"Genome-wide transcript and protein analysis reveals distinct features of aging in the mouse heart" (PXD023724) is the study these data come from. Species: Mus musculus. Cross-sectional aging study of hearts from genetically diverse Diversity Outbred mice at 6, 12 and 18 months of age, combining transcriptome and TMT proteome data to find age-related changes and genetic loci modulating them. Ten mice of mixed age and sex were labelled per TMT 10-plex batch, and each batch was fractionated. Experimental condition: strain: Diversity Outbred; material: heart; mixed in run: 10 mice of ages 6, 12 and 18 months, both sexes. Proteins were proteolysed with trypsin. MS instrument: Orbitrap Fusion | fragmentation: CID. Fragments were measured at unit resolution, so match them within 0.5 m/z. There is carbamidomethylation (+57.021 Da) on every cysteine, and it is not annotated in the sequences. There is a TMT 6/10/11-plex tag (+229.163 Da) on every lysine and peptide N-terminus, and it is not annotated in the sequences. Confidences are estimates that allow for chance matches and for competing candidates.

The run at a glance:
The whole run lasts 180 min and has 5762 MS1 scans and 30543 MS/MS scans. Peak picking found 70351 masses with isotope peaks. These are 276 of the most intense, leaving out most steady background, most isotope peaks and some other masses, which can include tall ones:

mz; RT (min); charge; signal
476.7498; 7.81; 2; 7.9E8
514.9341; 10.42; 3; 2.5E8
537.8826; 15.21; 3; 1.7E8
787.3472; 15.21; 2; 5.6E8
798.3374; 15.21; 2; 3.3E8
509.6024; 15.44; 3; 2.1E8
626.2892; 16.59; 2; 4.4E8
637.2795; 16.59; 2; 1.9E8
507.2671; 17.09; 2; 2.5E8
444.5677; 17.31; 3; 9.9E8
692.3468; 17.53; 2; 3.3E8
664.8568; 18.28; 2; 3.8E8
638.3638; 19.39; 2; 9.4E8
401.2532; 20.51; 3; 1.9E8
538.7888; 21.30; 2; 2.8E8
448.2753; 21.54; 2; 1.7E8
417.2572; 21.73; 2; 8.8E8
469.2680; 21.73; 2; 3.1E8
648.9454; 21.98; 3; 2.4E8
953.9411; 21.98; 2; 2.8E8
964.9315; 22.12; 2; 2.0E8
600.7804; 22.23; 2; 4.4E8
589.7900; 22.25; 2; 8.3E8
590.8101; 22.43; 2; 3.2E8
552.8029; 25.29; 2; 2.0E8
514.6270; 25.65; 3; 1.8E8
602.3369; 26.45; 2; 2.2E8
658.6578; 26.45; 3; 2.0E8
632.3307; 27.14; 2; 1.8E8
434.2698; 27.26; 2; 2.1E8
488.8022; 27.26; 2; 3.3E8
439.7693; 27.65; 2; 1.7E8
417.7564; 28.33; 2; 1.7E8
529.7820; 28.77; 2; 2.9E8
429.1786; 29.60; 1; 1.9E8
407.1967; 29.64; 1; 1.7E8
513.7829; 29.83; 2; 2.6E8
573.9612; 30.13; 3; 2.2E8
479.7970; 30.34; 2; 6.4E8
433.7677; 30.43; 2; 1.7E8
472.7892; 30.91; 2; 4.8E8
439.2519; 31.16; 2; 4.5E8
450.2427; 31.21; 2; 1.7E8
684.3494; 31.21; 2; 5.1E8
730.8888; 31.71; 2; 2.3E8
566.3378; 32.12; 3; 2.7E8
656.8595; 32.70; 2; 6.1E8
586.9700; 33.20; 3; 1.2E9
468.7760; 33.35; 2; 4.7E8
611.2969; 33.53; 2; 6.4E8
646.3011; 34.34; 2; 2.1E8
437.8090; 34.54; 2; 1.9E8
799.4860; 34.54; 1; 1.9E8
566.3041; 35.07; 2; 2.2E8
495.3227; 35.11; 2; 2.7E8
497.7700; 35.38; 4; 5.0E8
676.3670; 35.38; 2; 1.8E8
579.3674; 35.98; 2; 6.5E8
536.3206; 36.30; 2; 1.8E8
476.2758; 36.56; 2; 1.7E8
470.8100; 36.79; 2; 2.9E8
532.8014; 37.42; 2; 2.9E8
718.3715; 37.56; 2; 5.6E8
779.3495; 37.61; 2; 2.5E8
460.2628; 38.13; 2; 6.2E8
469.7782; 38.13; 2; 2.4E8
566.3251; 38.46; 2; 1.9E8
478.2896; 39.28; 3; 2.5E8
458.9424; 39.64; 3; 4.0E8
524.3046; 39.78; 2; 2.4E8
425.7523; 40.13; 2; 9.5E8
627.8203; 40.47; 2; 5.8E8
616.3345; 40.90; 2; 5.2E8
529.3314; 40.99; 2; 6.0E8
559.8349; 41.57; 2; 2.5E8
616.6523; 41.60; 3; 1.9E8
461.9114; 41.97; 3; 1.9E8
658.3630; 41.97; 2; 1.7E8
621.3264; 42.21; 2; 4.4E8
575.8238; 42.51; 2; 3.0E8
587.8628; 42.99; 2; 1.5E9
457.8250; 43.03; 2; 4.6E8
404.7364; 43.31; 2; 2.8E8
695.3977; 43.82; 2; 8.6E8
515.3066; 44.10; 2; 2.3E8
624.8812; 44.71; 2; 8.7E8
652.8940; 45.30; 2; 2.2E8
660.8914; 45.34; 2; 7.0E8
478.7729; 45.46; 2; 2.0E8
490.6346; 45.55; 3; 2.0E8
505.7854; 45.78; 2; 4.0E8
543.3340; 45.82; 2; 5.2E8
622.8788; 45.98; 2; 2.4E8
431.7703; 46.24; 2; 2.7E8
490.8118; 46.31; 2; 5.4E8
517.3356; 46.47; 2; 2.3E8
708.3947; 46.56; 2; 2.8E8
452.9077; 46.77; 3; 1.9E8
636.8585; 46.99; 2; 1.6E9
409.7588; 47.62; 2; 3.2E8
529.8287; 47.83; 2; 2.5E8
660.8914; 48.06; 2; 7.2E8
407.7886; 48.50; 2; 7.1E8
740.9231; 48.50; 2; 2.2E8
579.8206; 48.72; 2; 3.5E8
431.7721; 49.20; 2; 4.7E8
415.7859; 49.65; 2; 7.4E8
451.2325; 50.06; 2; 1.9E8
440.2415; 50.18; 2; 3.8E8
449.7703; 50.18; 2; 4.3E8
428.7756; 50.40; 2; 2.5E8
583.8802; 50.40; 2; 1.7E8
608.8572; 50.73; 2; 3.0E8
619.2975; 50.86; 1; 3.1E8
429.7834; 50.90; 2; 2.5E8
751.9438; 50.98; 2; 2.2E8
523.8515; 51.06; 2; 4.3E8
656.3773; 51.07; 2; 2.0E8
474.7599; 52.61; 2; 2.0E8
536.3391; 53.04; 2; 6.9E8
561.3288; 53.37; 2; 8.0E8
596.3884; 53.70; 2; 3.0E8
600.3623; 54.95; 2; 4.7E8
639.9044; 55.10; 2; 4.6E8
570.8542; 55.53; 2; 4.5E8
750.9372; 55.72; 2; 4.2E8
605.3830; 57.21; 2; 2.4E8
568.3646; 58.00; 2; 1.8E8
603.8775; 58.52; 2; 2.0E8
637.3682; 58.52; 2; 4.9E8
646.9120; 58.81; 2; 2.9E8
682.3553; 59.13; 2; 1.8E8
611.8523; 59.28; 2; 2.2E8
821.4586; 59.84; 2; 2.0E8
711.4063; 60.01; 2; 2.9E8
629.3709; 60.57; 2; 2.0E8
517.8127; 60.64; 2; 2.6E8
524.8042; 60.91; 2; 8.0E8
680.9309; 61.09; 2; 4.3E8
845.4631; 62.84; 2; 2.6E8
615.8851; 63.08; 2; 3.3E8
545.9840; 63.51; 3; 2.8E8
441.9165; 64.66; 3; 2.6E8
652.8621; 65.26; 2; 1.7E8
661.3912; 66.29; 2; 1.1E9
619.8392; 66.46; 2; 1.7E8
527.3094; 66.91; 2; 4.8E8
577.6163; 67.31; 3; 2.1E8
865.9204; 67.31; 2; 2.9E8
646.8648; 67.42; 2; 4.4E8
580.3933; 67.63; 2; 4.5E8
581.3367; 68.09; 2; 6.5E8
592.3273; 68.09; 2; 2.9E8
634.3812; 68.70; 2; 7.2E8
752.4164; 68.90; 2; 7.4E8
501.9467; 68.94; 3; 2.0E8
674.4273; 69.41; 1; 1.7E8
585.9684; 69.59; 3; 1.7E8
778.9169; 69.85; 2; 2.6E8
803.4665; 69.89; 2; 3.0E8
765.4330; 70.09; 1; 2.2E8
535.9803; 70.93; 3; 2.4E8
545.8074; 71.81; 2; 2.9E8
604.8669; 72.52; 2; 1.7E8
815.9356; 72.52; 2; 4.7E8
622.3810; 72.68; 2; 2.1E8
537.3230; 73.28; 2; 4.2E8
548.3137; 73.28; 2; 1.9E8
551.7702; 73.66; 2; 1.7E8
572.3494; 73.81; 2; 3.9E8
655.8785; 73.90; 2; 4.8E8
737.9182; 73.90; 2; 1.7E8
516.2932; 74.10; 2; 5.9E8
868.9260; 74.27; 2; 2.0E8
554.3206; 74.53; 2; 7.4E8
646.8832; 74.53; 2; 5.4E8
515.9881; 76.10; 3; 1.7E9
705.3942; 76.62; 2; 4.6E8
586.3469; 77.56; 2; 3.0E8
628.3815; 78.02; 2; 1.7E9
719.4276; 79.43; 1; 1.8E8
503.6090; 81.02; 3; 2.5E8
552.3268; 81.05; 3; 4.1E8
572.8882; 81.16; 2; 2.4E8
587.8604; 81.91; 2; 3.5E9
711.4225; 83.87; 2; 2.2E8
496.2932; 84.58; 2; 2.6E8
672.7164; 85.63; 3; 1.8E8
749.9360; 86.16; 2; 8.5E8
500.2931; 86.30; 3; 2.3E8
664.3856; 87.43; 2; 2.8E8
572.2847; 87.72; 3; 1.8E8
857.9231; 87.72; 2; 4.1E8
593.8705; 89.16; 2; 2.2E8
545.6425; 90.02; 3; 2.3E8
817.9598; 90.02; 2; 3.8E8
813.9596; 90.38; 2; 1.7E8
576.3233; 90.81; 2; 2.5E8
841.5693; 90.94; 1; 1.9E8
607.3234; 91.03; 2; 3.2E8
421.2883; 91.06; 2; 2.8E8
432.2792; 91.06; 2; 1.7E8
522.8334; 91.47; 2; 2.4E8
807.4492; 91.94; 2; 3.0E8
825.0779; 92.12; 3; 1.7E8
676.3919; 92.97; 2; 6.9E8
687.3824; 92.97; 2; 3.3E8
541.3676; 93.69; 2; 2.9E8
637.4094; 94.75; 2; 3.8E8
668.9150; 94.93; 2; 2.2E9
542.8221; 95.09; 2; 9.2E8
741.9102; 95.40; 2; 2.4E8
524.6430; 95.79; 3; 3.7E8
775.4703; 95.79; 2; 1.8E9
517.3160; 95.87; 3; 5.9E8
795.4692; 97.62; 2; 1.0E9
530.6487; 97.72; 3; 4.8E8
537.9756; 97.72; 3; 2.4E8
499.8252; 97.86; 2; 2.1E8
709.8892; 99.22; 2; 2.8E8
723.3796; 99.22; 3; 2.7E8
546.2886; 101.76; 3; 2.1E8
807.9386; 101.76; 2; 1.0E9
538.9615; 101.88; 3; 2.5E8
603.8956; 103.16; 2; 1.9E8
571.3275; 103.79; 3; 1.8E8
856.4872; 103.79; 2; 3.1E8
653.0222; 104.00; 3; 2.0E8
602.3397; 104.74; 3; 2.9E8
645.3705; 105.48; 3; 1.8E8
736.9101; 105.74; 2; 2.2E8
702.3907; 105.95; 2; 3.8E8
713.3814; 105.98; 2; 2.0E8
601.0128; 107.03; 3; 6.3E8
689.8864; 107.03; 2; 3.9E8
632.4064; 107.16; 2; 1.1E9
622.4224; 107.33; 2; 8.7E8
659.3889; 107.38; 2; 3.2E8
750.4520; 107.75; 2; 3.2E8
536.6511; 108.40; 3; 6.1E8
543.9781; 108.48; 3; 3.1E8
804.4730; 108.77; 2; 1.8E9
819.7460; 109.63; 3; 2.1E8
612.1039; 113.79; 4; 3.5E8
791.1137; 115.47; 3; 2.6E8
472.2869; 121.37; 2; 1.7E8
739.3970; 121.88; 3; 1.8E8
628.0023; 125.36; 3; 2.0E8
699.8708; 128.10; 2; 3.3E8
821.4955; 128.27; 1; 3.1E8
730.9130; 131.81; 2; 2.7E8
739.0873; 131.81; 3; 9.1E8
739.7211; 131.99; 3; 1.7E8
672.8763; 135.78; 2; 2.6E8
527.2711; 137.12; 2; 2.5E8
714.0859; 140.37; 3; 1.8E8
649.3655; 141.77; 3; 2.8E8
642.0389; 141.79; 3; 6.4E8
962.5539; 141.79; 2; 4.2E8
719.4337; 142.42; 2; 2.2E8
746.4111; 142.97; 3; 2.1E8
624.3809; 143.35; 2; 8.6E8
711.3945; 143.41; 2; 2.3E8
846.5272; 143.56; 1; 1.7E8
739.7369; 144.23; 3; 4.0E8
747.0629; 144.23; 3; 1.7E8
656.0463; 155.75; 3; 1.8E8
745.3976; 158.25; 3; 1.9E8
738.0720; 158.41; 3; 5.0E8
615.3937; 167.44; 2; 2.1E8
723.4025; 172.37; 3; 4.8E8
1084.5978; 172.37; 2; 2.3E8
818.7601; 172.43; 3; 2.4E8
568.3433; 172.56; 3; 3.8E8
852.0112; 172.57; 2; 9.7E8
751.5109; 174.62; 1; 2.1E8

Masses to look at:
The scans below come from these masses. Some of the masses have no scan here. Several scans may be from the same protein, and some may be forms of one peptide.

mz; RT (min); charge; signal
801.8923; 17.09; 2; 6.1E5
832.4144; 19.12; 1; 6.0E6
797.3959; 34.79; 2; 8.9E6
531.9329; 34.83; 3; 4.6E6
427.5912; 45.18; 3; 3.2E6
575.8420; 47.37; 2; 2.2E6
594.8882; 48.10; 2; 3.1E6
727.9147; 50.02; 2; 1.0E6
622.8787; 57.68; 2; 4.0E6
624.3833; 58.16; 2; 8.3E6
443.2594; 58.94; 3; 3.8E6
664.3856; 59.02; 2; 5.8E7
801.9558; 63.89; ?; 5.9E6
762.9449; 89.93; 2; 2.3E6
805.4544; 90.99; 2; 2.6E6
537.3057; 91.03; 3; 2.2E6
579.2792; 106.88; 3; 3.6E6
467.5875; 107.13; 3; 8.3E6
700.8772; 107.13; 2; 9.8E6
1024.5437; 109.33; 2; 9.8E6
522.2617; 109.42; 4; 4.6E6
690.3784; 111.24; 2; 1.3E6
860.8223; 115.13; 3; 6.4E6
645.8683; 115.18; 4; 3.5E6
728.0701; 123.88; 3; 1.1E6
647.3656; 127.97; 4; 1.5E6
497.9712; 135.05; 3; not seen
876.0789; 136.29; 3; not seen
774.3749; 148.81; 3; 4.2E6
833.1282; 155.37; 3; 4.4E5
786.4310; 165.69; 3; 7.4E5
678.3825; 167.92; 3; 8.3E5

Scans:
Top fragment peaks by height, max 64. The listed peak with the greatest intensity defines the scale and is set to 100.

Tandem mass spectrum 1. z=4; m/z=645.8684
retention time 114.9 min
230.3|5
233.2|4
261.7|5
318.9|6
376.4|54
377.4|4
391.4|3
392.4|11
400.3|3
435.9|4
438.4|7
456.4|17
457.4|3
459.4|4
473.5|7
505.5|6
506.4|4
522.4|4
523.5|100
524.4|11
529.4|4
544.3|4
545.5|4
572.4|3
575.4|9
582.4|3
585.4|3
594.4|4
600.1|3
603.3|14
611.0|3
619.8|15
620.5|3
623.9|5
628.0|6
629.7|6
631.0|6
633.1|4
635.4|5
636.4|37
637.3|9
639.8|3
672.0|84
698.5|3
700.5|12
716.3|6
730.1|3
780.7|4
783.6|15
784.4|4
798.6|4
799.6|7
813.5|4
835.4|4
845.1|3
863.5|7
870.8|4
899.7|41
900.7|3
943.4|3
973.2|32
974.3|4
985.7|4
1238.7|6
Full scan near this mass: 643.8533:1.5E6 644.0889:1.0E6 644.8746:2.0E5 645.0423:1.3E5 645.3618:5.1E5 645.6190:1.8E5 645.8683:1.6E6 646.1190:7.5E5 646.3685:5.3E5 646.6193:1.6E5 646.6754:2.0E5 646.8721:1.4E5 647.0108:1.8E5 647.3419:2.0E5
Candidate: VLEEVADKPQTEFLM[+15.9949]K, secure, 99%
Source protein: Tripartite motif-containing protein 72 (Trim72, Q1XH17)
Peak assignments: 523.5 y2; 672.0 b8(2+); 376.4 y1; 899.7 b12(2+); 636.4 y3; 973.2 b13(2+); 783.6 y4; 619.8 y8(2+); 700.5 b4; 524.4 y2 iso1; 392.4 y4(2+); 637.3 y3 iso1; 799.6 b5; 1238.7 y8; 784.4 y4 iso1; 985.7 b7; 377.4 y1 iso1; 798.6 y9(2+); 870.8 b6

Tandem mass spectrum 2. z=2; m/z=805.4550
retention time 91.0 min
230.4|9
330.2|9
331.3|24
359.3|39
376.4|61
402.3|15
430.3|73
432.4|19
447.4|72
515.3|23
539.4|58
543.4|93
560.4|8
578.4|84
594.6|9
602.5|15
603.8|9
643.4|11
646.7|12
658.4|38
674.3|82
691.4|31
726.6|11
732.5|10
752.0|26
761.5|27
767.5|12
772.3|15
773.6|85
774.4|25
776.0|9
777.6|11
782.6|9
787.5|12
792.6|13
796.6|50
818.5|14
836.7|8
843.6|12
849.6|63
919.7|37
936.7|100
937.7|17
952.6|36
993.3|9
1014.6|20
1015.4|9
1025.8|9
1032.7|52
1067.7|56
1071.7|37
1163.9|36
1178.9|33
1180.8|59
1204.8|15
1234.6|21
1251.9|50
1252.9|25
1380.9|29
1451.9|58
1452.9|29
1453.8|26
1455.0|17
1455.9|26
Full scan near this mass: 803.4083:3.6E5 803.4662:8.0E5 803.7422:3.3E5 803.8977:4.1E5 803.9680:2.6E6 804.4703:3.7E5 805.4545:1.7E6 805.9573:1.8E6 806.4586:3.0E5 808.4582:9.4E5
Candidate: EALMSGTLMAK, secure, 99%
Source protein: PGC-1 and ERR-induced regulator in muscle protein 1 (Perm1, Q149B8)
Peak assignments: 936.7 y7; 543.4 b3; 578.4 y3; 674.3 b4; 430.3 b2; 447.4 y2; 849.6 y6; 376.4 y1; 1180.8 y9; 1067.7 y8; 1032.7 b8; 1251.9 y10; 796.6 precursor-18(2+); 359.3 b1; 919.7 b7; 1163.9 b9; 691.4 y4; 761.5 b5; 1252.9 y10 iso1; 331.3 a1; 515.3 a3; 1234.6 b10; 1014.6 b8-18; 937.7 y7 iso1; 402.3 a2; 818.5 b6; 792.6 y5; 1015.4 b8-18 iso1; 560.4 y3-18

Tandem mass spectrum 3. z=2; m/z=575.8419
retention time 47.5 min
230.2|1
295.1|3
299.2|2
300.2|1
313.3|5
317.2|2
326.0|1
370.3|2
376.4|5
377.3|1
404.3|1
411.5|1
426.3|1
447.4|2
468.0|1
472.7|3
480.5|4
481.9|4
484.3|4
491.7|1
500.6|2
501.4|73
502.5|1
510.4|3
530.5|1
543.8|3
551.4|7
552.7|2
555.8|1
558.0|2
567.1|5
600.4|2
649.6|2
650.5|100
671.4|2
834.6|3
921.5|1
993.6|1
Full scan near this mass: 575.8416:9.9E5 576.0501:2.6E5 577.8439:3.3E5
Candidate: LHAVPSQGL, secure, 99%
Source protein: Tripartite motif-containing protein 72 (Trim72, Q1XH17)
Peak assignments: 650.5 b4; 501.4 y5; 551.4 b3; 567.1 precursor-18(2+); 480.5 b2; 481.9 b7(2+); 484.3 y5-17; 834.6 b6; 510.4 b8(2+); 600.4 y6; 317.2 y3; 299.2 y3-18; 671.4 y7; 502.5 y5 iso1

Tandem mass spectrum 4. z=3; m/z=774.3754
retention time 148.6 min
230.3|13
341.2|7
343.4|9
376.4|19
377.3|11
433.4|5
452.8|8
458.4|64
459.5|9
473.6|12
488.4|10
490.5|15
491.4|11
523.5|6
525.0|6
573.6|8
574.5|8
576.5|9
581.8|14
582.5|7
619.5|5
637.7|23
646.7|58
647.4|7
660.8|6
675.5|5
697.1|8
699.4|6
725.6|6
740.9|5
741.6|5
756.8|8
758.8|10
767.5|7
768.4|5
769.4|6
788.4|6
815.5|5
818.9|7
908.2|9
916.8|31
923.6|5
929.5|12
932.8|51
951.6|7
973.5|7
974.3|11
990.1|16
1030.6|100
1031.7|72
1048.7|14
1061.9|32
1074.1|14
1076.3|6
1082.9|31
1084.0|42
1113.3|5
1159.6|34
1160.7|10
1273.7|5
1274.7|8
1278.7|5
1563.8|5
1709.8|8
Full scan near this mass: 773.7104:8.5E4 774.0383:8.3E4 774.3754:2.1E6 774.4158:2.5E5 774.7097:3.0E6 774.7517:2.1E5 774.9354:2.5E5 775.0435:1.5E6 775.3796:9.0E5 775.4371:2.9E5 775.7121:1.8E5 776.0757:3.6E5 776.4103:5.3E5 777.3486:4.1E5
Candidate: IDFYFDENPYFENK with a sodium ion in place of a proton (+21.982 Da); the site is not settled, probable, 90%
Source protein: Protein SET (Set, Q9EQU5)
Peak assignments: 1030.6 b6; 1031.7 b6 iso1; 458.4 b2; 646.7 y8(2+); 932.8 y12(2+); 1159.6 b7; 916.8 b12(2+); 637.7 b8(2+) or y8-18(2+); 376.4 y1; 990.1 y13(2+); 490.5 y2; 1048.7 y6; 581.8 y7(2+); 758.8 b10-18(2+); 1160.7 b7 iso1; 343.4 b1; 459.5 b2 iso1; 1274.7 y8-17; 767.5 b10(2+); 951.6 y5; 973.5 b13(2+); 788.4 y4; 525.0 y6(2+); 923.6 y12-18(2+); 1273.7 b8

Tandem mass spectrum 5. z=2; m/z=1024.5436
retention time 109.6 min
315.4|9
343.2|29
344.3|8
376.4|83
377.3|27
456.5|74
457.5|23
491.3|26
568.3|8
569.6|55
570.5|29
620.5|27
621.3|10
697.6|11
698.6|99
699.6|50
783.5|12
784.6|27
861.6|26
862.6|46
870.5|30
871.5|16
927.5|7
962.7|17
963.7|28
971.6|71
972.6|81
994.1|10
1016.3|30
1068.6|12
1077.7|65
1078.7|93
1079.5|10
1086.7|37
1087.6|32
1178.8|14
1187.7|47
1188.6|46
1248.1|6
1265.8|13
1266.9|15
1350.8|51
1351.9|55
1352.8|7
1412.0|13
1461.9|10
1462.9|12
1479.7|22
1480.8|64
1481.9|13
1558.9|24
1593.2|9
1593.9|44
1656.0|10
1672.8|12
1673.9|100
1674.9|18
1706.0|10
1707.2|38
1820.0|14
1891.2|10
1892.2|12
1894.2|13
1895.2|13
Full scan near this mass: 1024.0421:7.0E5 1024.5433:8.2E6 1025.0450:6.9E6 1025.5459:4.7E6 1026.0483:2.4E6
Candidate: LLLEYTDTSYEDK, secure, 99%
Source protein: Glutathione S-transferase Mu 2 (Gstm2, P15626)
Peak assignments: 698.6 b4; 376.4 y1; 456.5 b2; 971.6 y6; 1077.7 b7; 569.6 b3; 1350.8 y9; 699.6 b4 iso1; 1187.7 y8; 1086.7 y7; 1087.6 y7 iso1; 870.5 y5; 343.2 b1; 620.5 y3; 377.3 y1 iso1; 861.6 b5; 491.3 y2; 457.5 b2 iso1; 1479.7 y10; 962.7 b6; 871.5 y5 iso1; 1178.8 b8; 1265.8 b9; 1068.6 y7-18; 783.5 y4; 1672.8 b12; 1461.9 y10-18; 1706.0 y12; 315.4 a1

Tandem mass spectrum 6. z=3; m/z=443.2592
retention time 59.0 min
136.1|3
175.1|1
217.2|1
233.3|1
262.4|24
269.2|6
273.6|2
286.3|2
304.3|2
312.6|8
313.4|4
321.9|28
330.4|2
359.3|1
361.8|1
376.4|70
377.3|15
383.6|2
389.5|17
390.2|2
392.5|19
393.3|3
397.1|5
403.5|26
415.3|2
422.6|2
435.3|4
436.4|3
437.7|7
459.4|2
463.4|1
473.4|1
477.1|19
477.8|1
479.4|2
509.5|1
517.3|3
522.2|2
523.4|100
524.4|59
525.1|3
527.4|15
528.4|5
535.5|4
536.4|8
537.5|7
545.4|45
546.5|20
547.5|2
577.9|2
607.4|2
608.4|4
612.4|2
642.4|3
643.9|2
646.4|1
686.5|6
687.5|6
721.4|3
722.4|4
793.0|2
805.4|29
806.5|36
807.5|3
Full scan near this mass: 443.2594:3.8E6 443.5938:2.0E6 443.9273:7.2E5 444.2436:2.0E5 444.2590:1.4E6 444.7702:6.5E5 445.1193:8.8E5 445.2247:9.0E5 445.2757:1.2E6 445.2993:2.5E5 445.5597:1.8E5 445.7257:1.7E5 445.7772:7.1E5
Candidate: EVSPYFK, secure, 99%
Source protein: Alpha-1-syntrophin (Snta1, Q61234)
Peak assignments: 523.4 y2; 376.4 y1; 545.4 b3; 805.4 b5; 321.9 b4(2+); 403.5 b5(2+); 262.4 y2(2+); 546.5 b3 iso1; 477.1 b6(2+) or y6-17(2+); 392.5 y4(2+); 527.4 b3-18; 377.3 y1 iso1; 686.5 y3; 528.4 b3-18 iso1; 517.3 a3; 136.1 imm(Y); 642.4 b4

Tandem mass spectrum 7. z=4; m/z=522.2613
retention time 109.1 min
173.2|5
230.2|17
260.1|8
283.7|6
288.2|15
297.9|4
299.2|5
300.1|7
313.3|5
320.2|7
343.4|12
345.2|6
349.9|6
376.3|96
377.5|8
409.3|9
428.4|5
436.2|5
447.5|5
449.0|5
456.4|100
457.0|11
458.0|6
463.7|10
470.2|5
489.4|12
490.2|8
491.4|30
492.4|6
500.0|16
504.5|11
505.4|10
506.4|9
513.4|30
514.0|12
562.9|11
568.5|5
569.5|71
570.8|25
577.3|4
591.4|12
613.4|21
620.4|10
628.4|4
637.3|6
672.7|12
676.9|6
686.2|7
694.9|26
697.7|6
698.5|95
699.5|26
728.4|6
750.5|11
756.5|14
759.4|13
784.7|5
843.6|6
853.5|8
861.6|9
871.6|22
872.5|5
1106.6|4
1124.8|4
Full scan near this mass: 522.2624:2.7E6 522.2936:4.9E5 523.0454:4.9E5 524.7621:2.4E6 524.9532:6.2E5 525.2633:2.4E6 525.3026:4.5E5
Candidate: LLLEYTDSSYEEK with a calcium ion in place of two protons (+37.947 Da) (unlocalised), probable, 90%
Source protein: a variant or close relative of Glutathione S-transferase Mu 2 (Gstm2, P15626)
Peak assignments: 456.4 b2; 376.3 y1; 698.5 b4; 569.5 b3; 699.5 b4 iso1; 694.9 y9(2+); 613.4 y8(2+); 759.4 y10(2+); 343.4 b1; 750.5 y10-18(2+); 562.9 y7(2+); 861.6 b5; 377.5 y1 iso1; 843.6 b5-18; 428.4 a2

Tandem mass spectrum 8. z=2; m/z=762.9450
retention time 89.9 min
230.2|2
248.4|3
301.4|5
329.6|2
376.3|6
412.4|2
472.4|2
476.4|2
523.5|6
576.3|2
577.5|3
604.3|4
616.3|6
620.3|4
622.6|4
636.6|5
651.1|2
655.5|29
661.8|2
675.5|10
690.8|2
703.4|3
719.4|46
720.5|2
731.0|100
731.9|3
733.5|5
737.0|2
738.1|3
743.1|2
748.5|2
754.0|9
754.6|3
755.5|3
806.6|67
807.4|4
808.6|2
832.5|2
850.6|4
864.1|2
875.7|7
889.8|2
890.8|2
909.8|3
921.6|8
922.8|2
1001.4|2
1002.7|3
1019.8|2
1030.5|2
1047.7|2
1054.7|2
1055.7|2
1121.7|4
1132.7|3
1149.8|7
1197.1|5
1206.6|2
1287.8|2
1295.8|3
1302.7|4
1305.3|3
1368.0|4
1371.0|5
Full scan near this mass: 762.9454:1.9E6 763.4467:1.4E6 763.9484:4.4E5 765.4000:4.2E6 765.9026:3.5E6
Candidate: VM[+15.9949]QN[+0.9840]GLLFK, secure, 98%
Source protein: Glycerol-3-phosphate dehydrogenase 1-like protein (Gpd1l, Q3ULJ0)
Peak assignments: 806.6 y5; 719.4 b4; 754.0 precursor-18(2+); 921.6 y6; 1149.8 b8; 376.3 y1; 523.5 y2; 636.6 y3; 301.4 a1; 604.3 b3; 1121.7 a8; 1132.7 b8-17; 1002.7 b7; 476.4 b2; 576.3 a3; 748.5 a5; 720.5 b4 iso1

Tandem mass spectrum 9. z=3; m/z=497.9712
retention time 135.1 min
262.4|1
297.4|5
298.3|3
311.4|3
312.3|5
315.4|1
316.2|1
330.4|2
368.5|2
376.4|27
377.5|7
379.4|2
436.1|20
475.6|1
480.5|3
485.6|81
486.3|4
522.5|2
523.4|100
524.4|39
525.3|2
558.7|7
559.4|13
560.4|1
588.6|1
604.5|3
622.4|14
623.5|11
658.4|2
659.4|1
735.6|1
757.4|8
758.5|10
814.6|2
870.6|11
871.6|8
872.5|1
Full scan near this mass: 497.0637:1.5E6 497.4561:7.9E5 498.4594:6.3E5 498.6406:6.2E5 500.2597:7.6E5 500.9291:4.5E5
Candidate: EMPAVLVFK, secure, 99%
Source protein: Protein disulfide-isomerase TMX3 (Tmx3, Q8BXZ1)
Peak assignments: 523.4 y2; 485.6 b7(2+); 524.4 y2 iso1; 376.4 y1; 436.1 b6(2+); 622.4 y3; 870.6 b6; 757.4 b5; 377.5 y1 iso1; 604.5 y3-18; 379.4 b5(2+)

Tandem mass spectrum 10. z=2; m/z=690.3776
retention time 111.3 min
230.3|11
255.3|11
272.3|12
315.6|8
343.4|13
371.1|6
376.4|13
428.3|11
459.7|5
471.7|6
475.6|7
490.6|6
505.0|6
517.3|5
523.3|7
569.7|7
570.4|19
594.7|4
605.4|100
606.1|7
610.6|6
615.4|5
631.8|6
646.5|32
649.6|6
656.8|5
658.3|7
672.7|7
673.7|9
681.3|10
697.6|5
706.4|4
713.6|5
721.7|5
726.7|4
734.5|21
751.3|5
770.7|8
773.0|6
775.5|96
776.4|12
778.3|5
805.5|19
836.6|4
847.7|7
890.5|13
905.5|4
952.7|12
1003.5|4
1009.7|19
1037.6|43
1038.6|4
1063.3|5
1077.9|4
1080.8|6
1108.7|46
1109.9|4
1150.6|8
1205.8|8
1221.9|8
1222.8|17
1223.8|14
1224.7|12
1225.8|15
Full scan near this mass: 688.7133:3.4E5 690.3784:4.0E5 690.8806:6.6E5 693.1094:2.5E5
Candidate: LFDQ[+0.9840]AFGVPR, secure, 99%
Source protein: Heat shock protein beta-1 (Hspb1, P14602)
Peak assignments: 605.4 b3; 775.5 y7; 1108.7 b8; 1037.6 y9; 646.5 y6; 734.5 b4; 805.5 b5; 1009.7 b7; 343.4 b1; 890.5 y8; 952.7 b6; 272.3 y2; 776.4 y7 iso1; 255.3 y2-17; 428.3 y4; 681.3 precursor-18(2+); 1205.8 b9; 1038.6 y9 iso1; 706.4 a4

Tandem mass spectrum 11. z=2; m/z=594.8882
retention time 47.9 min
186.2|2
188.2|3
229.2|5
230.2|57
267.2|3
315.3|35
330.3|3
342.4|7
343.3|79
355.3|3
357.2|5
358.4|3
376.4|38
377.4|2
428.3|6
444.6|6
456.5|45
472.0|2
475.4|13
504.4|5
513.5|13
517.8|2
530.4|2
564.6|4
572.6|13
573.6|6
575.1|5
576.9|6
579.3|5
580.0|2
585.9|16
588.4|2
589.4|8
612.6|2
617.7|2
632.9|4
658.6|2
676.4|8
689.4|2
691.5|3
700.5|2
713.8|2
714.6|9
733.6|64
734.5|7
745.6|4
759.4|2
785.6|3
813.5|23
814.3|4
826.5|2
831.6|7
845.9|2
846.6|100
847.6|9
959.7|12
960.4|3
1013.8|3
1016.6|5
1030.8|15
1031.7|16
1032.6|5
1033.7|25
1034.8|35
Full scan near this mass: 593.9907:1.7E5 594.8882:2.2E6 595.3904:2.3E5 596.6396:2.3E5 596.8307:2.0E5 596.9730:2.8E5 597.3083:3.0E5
Candidate: IIGSNVK, uncertain, 50%; alternatively ILGSNVK, uncertain, 50%
Source protein: Glycerol-3-phosphate dehydrogenase 1-like protein (Gpd1l, Q3ULJ0) (or a close relative)
Peak assignments (top candidate): 846.6 y6; 343.3 b1; 733.6 y5; 456.5 b2; 376.4 y1; 315.3 a1; 813.5 b6; 585.9 precursor-18(2+); 513.5 b3; 475.4 y2; 714.6 b5; 847.6 y6 iso1; 589.4 y3; 676.4 y4; 734.5 y5 iso1; 428.3 a2; 814.3 b6 iso1; 377.4 y1 iso1

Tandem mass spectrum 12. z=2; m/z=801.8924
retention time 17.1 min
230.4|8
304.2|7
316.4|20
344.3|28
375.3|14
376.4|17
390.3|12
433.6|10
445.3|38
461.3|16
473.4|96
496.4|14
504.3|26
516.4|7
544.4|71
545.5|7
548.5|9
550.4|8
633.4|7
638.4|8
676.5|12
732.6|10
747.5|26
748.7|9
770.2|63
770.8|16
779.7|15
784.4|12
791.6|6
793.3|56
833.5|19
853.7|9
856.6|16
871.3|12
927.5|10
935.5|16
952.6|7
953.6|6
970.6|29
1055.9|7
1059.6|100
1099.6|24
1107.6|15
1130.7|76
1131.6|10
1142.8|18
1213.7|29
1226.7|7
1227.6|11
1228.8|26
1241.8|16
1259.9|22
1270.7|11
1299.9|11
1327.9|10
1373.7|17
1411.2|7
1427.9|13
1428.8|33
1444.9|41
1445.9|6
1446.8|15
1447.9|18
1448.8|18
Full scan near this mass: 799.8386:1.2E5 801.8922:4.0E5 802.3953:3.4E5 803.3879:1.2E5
Candidate: NEAPETVEEAER, secure, 99%
Source protein: Interferon-induced very large GTPase 1 (Gvin1, Q80SU7)
Peak assignments: 1059.6 y9; 473.4 b2; 1130.7 y10; 544.4 b3; 793.3 precursor-18(2+); 445.3 a2; 1428.8 b11; 970.6 b7; 344.3 b1; 1228.8 b9; 504.3 y4; 1099.6 b8; 316.4 a1; 833.5 y7; 375.3 y3; 732.6 y6; 1131.6 y10 iso1; 633.4 y5; 304.2 y2; 952.6 b7-18; 516.4 a3; 545.5 b3 iso1

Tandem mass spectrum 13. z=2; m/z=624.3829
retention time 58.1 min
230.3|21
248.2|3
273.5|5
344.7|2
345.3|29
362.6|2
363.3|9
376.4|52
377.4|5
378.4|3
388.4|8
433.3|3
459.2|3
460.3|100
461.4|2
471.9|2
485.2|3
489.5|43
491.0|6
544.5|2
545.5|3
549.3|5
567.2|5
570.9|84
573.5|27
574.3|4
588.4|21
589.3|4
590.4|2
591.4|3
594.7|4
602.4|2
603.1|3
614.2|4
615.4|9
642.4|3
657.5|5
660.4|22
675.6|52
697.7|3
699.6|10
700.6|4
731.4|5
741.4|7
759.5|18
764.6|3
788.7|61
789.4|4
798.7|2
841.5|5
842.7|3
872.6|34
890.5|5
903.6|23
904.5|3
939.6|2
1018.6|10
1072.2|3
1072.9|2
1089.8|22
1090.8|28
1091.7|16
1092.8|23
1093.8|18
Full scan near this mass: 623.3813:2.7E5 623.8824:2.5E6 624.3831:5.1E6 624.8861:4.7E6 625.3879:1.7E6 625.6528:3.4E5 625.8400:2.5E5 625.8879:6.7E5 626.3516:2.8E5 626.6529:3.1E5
Candidate: DDISVIK, secure, 99%
Source protein: Translation initiation factor IF-2, mitochondrial (Mtif2, Q91YJ5)
Peak assignments: 460.3 b2; 788.7 y5; 675.6 y4; 376.4 y1; 489.5 y2; 872.6 b6; 345.3 b1; 573.5 b3; 903.6 y6; 660.4 b4; 588.4 y3; 759.5 b5; 615.4 precursor-18(2+); 377.4 y1 iso1; 657.5 y4-18; 589.3 y3 iso1; 574.3 b3 iso1; 642.4 b4-18; 545.5 a3; 904.5 y6 iso1; 461.4 b2 iso1

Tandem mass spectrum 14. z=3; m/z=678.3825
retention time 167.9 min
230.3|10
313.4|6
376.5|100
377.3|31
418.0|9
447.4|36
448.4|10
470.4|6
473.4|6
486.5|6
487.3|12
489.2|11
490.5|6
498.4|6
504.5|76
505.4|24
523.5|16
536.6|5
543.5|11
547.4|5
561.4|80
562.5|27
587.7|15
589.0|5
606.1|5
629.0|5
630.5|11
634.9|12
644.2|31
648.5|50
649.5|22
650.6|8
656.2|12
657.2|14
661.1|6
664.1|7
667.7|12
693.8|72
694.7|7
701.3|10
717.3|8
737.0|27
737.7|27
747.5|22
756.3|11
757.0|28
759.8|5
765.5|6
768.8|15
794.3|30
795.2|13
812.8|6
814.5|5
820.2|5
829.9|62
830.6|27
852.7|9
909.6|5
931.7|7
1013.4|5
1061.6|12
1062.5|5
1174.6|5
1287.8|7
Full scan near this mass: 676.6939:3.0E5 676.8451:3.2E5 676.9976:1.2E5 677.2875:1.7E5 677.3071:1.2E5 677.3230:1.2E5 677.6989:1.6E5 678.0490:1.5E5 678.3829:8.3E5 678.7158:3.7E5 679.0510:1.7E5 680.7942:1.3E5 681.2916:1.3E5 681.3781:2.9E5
Candidate: NDLEVMEILVSGGAK, secure, 99%
Source protein: Ankyrin repeat and SOCS box protein 2 (Asb2, Q8K0L0)
Peak assignments: 376.5 y1; 561.4 y4; 504.5 y3; 693.8 b10(2+); 829.9 b14(2+); 648.5 y5; 447.4 y2; 377.3 y1 iso1; 644.2 b9(2+); 794.3 b13(2+); 562.5 y4 iso1; 737.0 b11(2+); 505.4 y3 iso1; 747.5 y6; 649.5 y5 iso1; 587.7 b8(2+); 487.3 y3-17 or y8(2+); 634.9 b9-18(2+); 630.5 y5-18; 448.4 y2 iso1; 230.3 b2(2+); 765.5 b12(2+)

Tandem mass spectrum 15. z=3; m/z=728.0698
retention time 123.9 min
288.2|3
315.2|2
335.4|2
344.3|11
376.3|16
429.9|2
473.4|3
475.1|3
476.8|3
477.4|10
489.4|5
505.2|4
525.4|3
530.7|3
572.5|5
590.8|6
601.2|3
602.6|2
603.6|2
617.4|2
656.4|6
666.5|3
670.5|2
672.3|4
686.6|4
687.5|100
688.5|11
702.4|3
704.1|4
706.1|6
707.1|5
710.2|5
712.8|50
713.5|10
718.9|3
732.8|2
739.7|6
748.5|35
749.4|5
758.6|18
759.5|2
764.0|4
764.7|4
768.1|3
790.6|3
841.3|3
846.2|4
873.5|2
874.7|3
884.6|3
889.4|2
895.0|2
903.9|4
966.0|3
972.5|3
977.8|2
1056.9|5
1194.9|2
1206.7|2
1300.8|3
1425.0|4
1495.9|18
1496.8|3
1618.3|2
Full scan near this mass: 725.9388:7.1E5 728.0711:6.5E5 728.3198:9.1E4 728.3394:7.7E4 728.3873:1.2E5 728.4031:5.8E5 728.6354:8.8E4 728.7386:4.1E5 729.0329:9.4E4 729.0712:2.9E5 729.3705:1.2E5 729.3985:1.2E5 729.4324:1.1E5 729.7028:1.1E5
Candidate: PIYVDCYGNLAPLTK, secure, 99%
Source protein: Ankyrin-3 (Ank3, G5E8K5)
Peak assignments: 687.5 y4; 712.8 b10(2+); 748.5 b11(2+); 1495.9 b11; 758.6 y5; 376.3 y1; 344.3 y4(2+); 688.5 y4 iso1; 477.4 y2; 656.4 b9(2+); 572.5 y3-18; 1425.0 b10; 702.4 b4; 1496.8 b11 iso1; 790.6 y12(2+); 977.8 b6; 759.5 y5 iso1

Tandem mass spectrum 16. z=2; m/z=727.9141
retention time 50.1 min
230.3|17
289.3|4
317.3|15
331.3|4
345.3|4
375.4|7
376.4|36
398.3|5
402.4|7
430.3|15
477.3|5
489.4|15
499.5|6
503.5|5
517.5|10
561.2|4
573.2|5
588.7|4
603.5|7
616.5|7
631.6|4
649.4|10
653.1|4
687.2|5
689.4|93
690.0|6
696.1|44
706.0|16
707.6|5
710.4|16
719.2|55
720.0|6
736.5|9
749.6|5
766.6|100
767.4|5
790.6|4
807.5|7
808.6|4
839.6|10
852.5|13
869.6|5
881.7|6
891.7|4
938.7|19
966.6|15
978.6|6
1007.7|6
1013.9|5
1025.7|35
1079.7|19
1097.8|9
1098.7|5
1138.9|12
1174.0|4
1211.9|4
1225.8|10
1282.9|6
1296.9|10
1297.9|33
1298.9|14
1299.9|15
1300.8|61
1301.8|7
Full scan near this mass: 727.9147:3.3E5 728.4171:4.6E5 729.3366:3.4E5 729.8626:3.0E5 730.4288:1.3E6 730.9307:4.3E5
Candidate: SISGDYNLK, secure, 99%
Source protein: Alpha-1-antitrypsin 1-2 (Serpina1b, P22599)
Peak assignments: 766.6 y4; 689.4 b5; 719.2 precursor-18(2+); 376.4 y1; 1025.7 y7; 938.7 y6; 1079.7 b8; 966.6 b7; 489.4 y2 or a3; 430.3 b2; 317.3 b1; 852.5 b6; 1138.9 y8; 517.5 b3; 402.4 a2; 603.5 y3; 499.5 b3-18; 1007.7 y7-18; 881.7 y5; 767.4 y4 iso1; 749.6 y4-17; 289.3 a1

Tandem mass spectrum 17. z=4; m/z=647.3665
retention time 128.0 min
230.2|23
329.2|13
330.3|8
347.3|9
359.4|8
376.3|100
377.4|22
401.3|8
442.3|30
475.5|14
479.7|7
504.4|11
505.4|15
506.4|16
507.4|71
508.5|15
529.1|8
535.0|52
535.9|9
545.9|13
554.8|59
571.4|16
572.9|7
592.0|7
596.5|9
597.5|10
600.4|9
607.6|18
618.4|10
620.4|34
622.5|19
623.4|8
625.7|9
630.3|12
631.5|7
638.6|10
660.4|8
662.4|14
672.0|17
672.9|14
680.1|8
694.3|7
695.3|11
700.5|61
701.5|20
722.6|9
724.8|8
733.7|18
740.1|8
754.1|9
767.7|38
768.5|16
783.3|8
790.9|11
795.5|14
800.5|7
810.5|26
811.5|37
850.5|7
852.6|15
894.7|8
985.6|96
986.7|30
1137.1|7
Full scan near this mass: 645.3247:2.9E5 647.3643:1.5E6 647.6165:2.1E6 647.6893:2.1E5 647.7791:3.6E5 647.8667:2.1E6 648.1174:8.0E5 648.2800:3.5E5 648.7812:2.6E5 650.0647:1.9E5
Relative to scan 1, this peptide measures about 5.99 Da heavier. Shared peaks include that scan's b4, b7, b8(2+) and y1.
Candidate: VLEEVADKPQTEFLMK, carrying a sodium ion in place of a proton (+21.982 Da) at an undetermined site, probable, 90%
Source protein: Tripartite motif-containing protein 72 (Trim72, Q1XH17)
Peak assignments: 376.3 y1; 985.6 b7; 507.4 y2; 700.5 b4; 535.0 y9(3+); 767.7 y4; 620.4 y3; 986.7 b7 iso1; 442.3 b2; 377.4 y1 iso1; 701.5 b4 iso1; 672.0 b8(2+); 571.4 b3; 768.5 y4 iso1; 508.5 y2 iso1; 852.6 b6-18; 329.2 b1; 894.7 y11(2+); 359.4 y1-17

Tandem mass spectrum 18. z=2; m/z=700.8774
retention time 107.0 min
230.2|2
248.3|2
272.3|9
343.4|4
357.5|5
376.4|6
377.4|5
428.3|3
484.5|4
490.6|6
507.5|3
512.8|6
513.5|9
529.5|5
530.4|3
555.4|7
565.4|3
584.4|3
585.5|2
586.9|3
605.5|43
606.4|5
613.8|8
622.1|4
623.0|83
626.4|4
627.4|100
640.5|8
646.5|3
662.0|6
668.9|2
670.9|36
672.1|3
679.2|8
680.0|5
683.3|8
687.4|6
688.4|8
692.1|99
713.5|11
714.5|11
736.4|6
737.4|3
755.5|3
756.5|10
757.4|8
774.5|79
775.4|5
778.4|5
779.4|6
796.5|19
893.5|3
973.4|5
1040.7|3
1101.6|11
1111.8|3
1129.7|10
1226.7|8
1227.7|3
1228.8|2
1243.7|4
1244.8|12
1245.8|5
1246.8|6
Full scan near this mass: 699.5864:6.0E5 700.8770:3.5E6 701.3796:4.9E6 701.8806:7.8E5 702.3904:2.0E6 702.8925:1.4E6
Relative to scan 10, the neutral mass is about 21.00 Da heavier. The peaks in common include scan 10's b1, y2, y4 and y6. Moved by the same mass: that scan's b4 to 755.5, b8 to 1129.7, b9 to 1226.7.
Candidate: LFDQAFGVPR plus a sodium ion in place of a proton (+21.982 Da), site not determined, probable, 90%
Source protein: Heat shock protein beta-1 (Hspb1, P14602)
Peak assignments: 627.4 b3; 692.1 precursor-18(2+); 774.5 y7; 1101.6 a8; 1129.7 b8; 756.5 y7-18; 272.3 y2; 1226.7 b9; 775.4 y7 iso1; 343.4 b1; 1227.7 b9 iso1; 428.3 y4; 646.5 y6; 755.5 b4; 1111.8 b8-18; 893.5 y8-18; 1040.7 y9-18

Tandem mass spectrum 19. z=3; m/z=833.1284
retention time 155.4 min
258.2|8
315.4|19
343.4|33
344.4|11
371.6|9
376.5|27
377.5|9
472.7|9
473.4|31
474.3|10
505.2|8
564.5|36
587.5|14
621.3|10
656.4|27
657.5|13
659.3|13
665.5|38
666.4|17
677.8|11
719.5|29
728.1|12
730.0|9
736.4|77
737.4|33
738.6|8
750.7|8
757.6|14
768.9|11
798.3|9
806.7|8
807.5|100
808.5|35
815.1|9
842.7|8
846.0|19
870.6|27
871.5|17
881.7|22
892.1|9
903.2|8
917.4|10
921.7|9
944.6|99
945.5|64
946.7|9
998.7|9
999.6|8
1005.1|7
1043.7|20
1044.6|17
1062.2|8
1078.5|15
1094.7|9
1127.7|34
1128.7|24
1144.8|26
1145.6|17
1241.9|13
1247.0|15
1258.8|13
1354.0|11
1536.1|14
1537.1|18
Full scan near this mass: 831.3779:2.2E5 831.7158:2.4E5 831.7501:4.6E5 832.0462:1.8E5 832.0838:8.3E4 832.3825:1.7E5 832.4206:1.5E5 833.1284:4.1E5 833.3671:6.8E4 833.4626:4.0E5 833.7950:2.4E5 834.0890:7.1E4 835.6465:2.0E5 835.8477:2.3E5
Candidate: LPTDTLQELLTVHAACEK, secure, 99%
Source protein: Guanylate-binding protein 3 (Gbp3, Q61107)
Peak assignments: 807.5 y5; 944.6 y6; 736.4 y4; 945.5 y6 iso1; 665.5 y3; 808.5 y5 iso1; 1127.7 b8; 737.4 y4 iso1; 343.4 b1; 870.6 b6; 376.5 y1; 656.4 b4; 1144.8 y8; 1128.7 b8 iso1; 881.7 b14(2+); 1043.7 y7; 315.4 a1; 846.0 b13(2+); 666.4 y3 iso1; 871.5 b6 iso1; 1078.5 y17(2+); 757.6 b5; 657.5 b4 iso1; 728.1 b11(2+); 1354.0 b10; 917.4 b15(2+); 377.5 y1 iso1; 921.7 y14(2+); 998.7 b7; 842.7 a6; 750.7 y11(2+)

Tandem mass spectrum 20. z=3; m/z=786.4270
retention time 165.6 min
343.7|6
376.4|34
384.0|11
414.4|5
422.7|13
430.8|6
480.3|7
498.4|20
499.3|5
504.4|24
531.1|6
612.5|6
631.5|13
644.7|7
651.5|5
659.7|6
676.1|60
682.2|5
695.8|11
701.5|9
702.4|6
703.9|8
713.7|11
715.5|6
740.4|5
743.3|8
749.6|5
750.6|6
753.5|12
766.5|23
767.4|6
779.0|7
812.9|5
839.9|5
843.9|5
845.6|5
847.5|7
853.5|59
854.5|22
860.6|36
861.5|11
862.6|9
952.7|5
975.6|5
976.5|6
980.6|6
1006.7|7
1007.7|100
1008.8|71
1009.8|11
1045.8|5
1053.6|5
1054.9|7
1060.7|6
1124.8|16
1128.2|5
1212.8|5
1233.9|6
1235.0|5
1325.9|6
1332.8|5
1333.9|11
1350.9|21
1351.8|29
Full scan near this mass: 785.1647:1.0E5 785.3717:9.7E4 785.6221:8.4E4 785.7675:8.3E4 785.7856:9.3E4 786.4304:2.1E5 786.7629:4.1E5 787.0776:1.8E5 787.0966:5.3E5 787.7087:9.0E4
Candidate: IAVVTFFPEN[+0.9840]GVSDFQK, probable, 95%
Source protein: Threonine synthase-like 1 (Thnsl1, Q8BH55)
Peak assignments: 1007.7 b7; 1008.8 b7 iso1; 676.1 y10(2+); 853.5 y5; 860.6 b6; 376.4 y1; 504.4 y2; 766.5 y4; 854.5 y5 iso1; 1350.9 y10; 1124.8 y8; 1333.9 y10-17; 713.7 b5; 384.0 y4(2+); 861.5 b6 iso1; 1233.9 b9; 767.4 y4 iso1; 612.5 b4; 1332.8 y10-18; 414.4 b2; 1235.0 b9 iso1; 952.7 y6; 651.5 y3

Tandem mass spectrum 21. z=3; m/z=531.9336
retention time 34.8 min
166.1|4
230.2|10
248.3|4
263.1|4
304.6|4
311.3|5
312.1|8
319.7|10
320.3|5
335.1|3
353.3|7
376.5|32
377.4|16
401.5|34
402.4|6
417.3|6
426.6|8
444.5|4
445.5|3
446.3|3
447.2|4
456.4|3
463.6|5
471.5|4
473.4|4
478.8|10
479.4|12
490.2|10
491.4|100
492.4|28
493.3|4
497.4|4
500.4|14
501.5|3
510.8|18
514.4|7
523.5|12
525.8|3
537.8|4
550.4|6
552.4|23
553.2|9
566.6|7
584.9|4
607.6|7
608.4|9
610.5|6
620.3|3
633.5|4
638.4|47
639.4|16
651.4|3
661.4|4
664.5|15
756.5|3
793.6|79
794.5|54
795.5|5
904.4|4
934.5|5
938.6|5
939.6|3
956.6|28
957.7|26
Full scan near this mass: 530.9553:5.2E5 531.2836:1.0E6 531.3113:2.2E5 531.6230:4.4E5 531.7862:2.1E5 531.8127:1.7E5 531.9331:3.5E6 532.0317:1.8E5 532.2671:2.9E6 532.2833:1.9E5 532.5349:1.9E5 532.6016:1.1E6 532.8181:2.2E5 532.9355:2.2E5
Candidate: VDYGEYM[+15.9949]DK, secure, 99%
Source protein: Single-stranded DNA-binding protein, mitochondrial (Ssbp1, Q9CYR0)
Peak assignments: 491.4 y2; 793.6 b5; 638.4 y3; 401.5 y4(2+); 376.5 y1; 956.6 b6; 492.4 y2 iso1; 552.4 b7(2+); 639.4 y3 iso1; 664.5 b4; 319.7 y3(2+); 478.8 b6(2+); 938.6 b6-18; 444.5 b2; 473.4 y2-18; 633.5 y8(2+); 939.6 b6-18 iso1

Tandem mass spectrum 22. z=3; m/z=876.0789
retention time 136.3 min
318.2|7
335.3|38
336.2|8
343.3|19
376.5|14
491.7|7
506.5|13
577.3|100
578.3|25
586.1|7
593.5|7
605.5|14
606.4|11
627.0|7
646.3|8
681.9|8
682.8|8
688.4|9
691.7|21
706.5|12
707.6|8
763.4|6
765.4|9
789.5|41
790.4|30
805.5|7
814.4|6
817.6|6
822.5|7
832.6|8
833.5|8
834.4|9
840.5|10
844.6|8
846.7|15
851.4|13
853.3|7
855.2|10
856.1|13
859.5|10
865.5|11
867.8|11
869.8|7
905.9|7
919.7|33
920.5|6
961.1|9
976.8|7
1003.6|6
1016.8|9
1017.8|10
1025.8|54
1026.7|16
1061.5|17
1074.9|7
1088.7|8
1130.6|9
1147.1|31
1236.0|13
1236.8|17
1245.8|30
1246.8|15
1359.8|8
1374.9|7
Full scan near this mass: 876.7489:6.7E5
Candidate: not identified

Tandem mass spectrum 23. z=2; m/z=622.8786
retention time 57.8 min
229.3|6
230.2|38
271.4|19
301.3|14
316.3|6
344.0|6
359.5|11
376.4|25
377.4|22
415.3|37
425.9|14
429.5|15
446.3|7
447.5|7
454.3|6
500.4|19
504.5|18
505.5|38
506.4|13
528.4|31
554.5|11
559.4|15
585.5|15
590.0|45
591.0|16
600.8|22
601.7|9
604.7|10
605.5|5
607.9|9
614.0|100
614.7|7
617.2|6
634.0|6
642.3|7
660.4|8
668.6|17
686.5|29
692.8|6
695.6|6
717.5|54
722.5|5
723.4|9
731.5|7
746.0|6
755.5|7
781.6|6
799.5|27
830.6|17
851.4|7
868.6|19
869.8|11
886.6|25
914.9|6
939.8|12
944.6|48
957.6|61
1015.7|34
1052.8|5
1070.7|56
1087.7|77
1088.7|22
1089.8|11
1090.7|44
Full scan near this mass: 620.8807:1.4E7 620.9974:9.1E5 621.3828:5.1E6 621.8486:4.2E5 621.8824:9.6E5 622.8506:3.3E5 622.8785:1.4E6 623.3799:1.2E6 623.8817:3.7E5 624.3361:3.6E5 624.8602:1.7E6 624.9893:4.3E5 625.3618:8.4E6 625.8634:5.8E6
Candidate: ANIGTISAIR, secure, 99%
Source protein: PGC-1 and ERR-induced regulator in muscle protein 1 (Perm1, Q149B8)
Peak assignments: 614.0 precursor-18(2+); 957.6 b8; 1070.7 b9; 717.5 y7; 944.6 y9; 415.3 b2; 528.4 b3; 686.5 b5; 799.5 b6; 886.6 b7; 271.4 y5-18(2+) or y2-17; 500.4 a3; 868.6 b7-18; 830.6 y8; 668.6 b5-18; 585.5 b4; 559.4 y5; 301.3 b1; 869.8 b7-18 iso1; 359.5 y7(2+) or y3; 660.4 y6; 446.3 y4; 781.6 b6-18; 1052.8 b9-18

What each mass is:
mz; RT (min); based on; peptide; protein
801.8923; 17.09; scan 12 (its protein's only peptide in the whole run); NEAPETVEEAER; Gvin1 (rests on one peptide)
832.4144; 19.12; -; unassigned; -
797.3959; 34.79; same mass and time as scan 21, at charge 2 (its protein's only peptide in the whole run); VDYGEYM[+15.9949]DK; Ssbp1 (rests on one peptide)
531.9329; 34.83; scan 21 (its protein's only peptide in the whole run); VDYGEYM[+15.9949]DK; Ssbp1 (rests on one peptide)
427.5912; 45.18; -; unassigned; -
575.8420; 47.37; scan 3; LHAVPSQGL; Trim72
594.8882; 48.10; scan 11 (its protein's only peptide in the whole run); IIGSNVK (I or L uncertain); Gpd1l (or a close relative) (rests on one peptide)
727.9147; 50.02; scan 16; SISGDYNLK; Serpina1b
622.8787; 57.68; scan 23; ANIGTISAIR; Perm1
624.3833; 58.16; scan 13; DDISVIK; Mtif2
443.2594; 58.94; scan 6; EVSPYFK; Snta1
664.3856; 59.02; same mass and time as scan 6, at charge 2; EVSPYFK; Snta1
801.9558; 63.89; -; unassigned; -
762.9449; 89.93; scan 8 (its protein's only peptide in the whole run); VM[+15.9949]QN[+0.9840]GLLFK; Gpd1l (rests on one peptide)
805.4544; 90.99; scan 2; EALMSGTLMAK; Perm1
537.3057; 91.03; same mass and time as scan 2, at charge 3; EALMSGTLMAK; Perm1
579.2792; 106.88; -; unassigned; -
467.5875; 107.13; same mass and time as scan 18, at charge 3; LFDQAFGVPR with a sodium ion in place of a proton (+21.982 Da); the site is not settled; Hspb1
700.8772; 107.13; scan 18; LFDQAFGVPR with a sodium ion in place of a proton (+21.982 Da); the site is not settled; Hspb1
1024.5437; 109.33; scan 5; LLLEYTDTSYEDK; Gstm2
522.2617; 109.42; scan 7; LLLEYTDSSYEEK with a calcium ion in place of two protons (+37.947 Da) (unlocalised); a variant or close relative of Gstm2
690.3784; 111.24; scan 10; LFDQ[+0.9840]AFGVPR; Hspb1
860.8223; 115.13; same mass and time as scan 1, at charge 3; VLEEVADKPQTEFLM[+15.9949]K; Trim72
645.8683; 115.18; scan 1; VLEEVADKPQTEFLM[+15.9949]K; Trim72
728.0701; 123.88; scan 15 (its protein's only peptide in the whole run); PIYVDCYGNLAPLTK; Ank3 (rests on one peptide)
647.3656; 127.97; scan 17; VLEEVADKPQTEFLMK with a sodium ion in place of a proton (+21.982 Da) (unlocalised); Trim72
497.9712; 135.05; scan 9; EMPAVLVFK; Tmx3
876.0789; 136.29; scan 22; unassigned; -
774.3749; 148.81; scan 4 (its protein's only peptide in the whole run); IDFYFDENPYFENK and a sodium ion in place of a proton (+21.982 Da), position not fixed by the fragments; Set (rests on one peptide)
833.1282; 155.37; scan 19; LPTDTLQELLTVHAACEK; Gbp3
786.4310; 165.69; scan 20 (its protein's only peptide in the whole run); IAVVTFFPEN[+0.9840]GVSDFQK; Thnsl1 (rests on one peptide)
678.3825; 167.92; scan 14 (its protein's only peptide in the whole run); NDLEVMEILVSGGAK; Asb2 (rests on one peptide)

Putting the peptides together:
- Scans 1, 3 and 17: 2 peptides of Tripartite motif-containing protein 72 (Trim72, Q1XH17). These scans cover residues 225-240 and 372-380 of its 477 residues.
- Scans 2 and 23: 2 peptides of PGC-1 and ERR-induced regulator in muscle protein 1 (Perm1, Q149B8). These scans cover residues 216-226 and 774-783 of its 807 residues.
- Scans 5 and 7: 2 peptides of Glutathione S-transferase Mu 2 (Gstm2, P15626) or of its close relatives.
- Scans 8 and 11: 2 peptides of Glycerol-3-phosphate dehydrogenase 1-like protein (Gpd1l, Q3ULJ0). These scans cover residues 23-29 and 172-180 of its 351 residues. 1 of the peptides could also come from a close relative.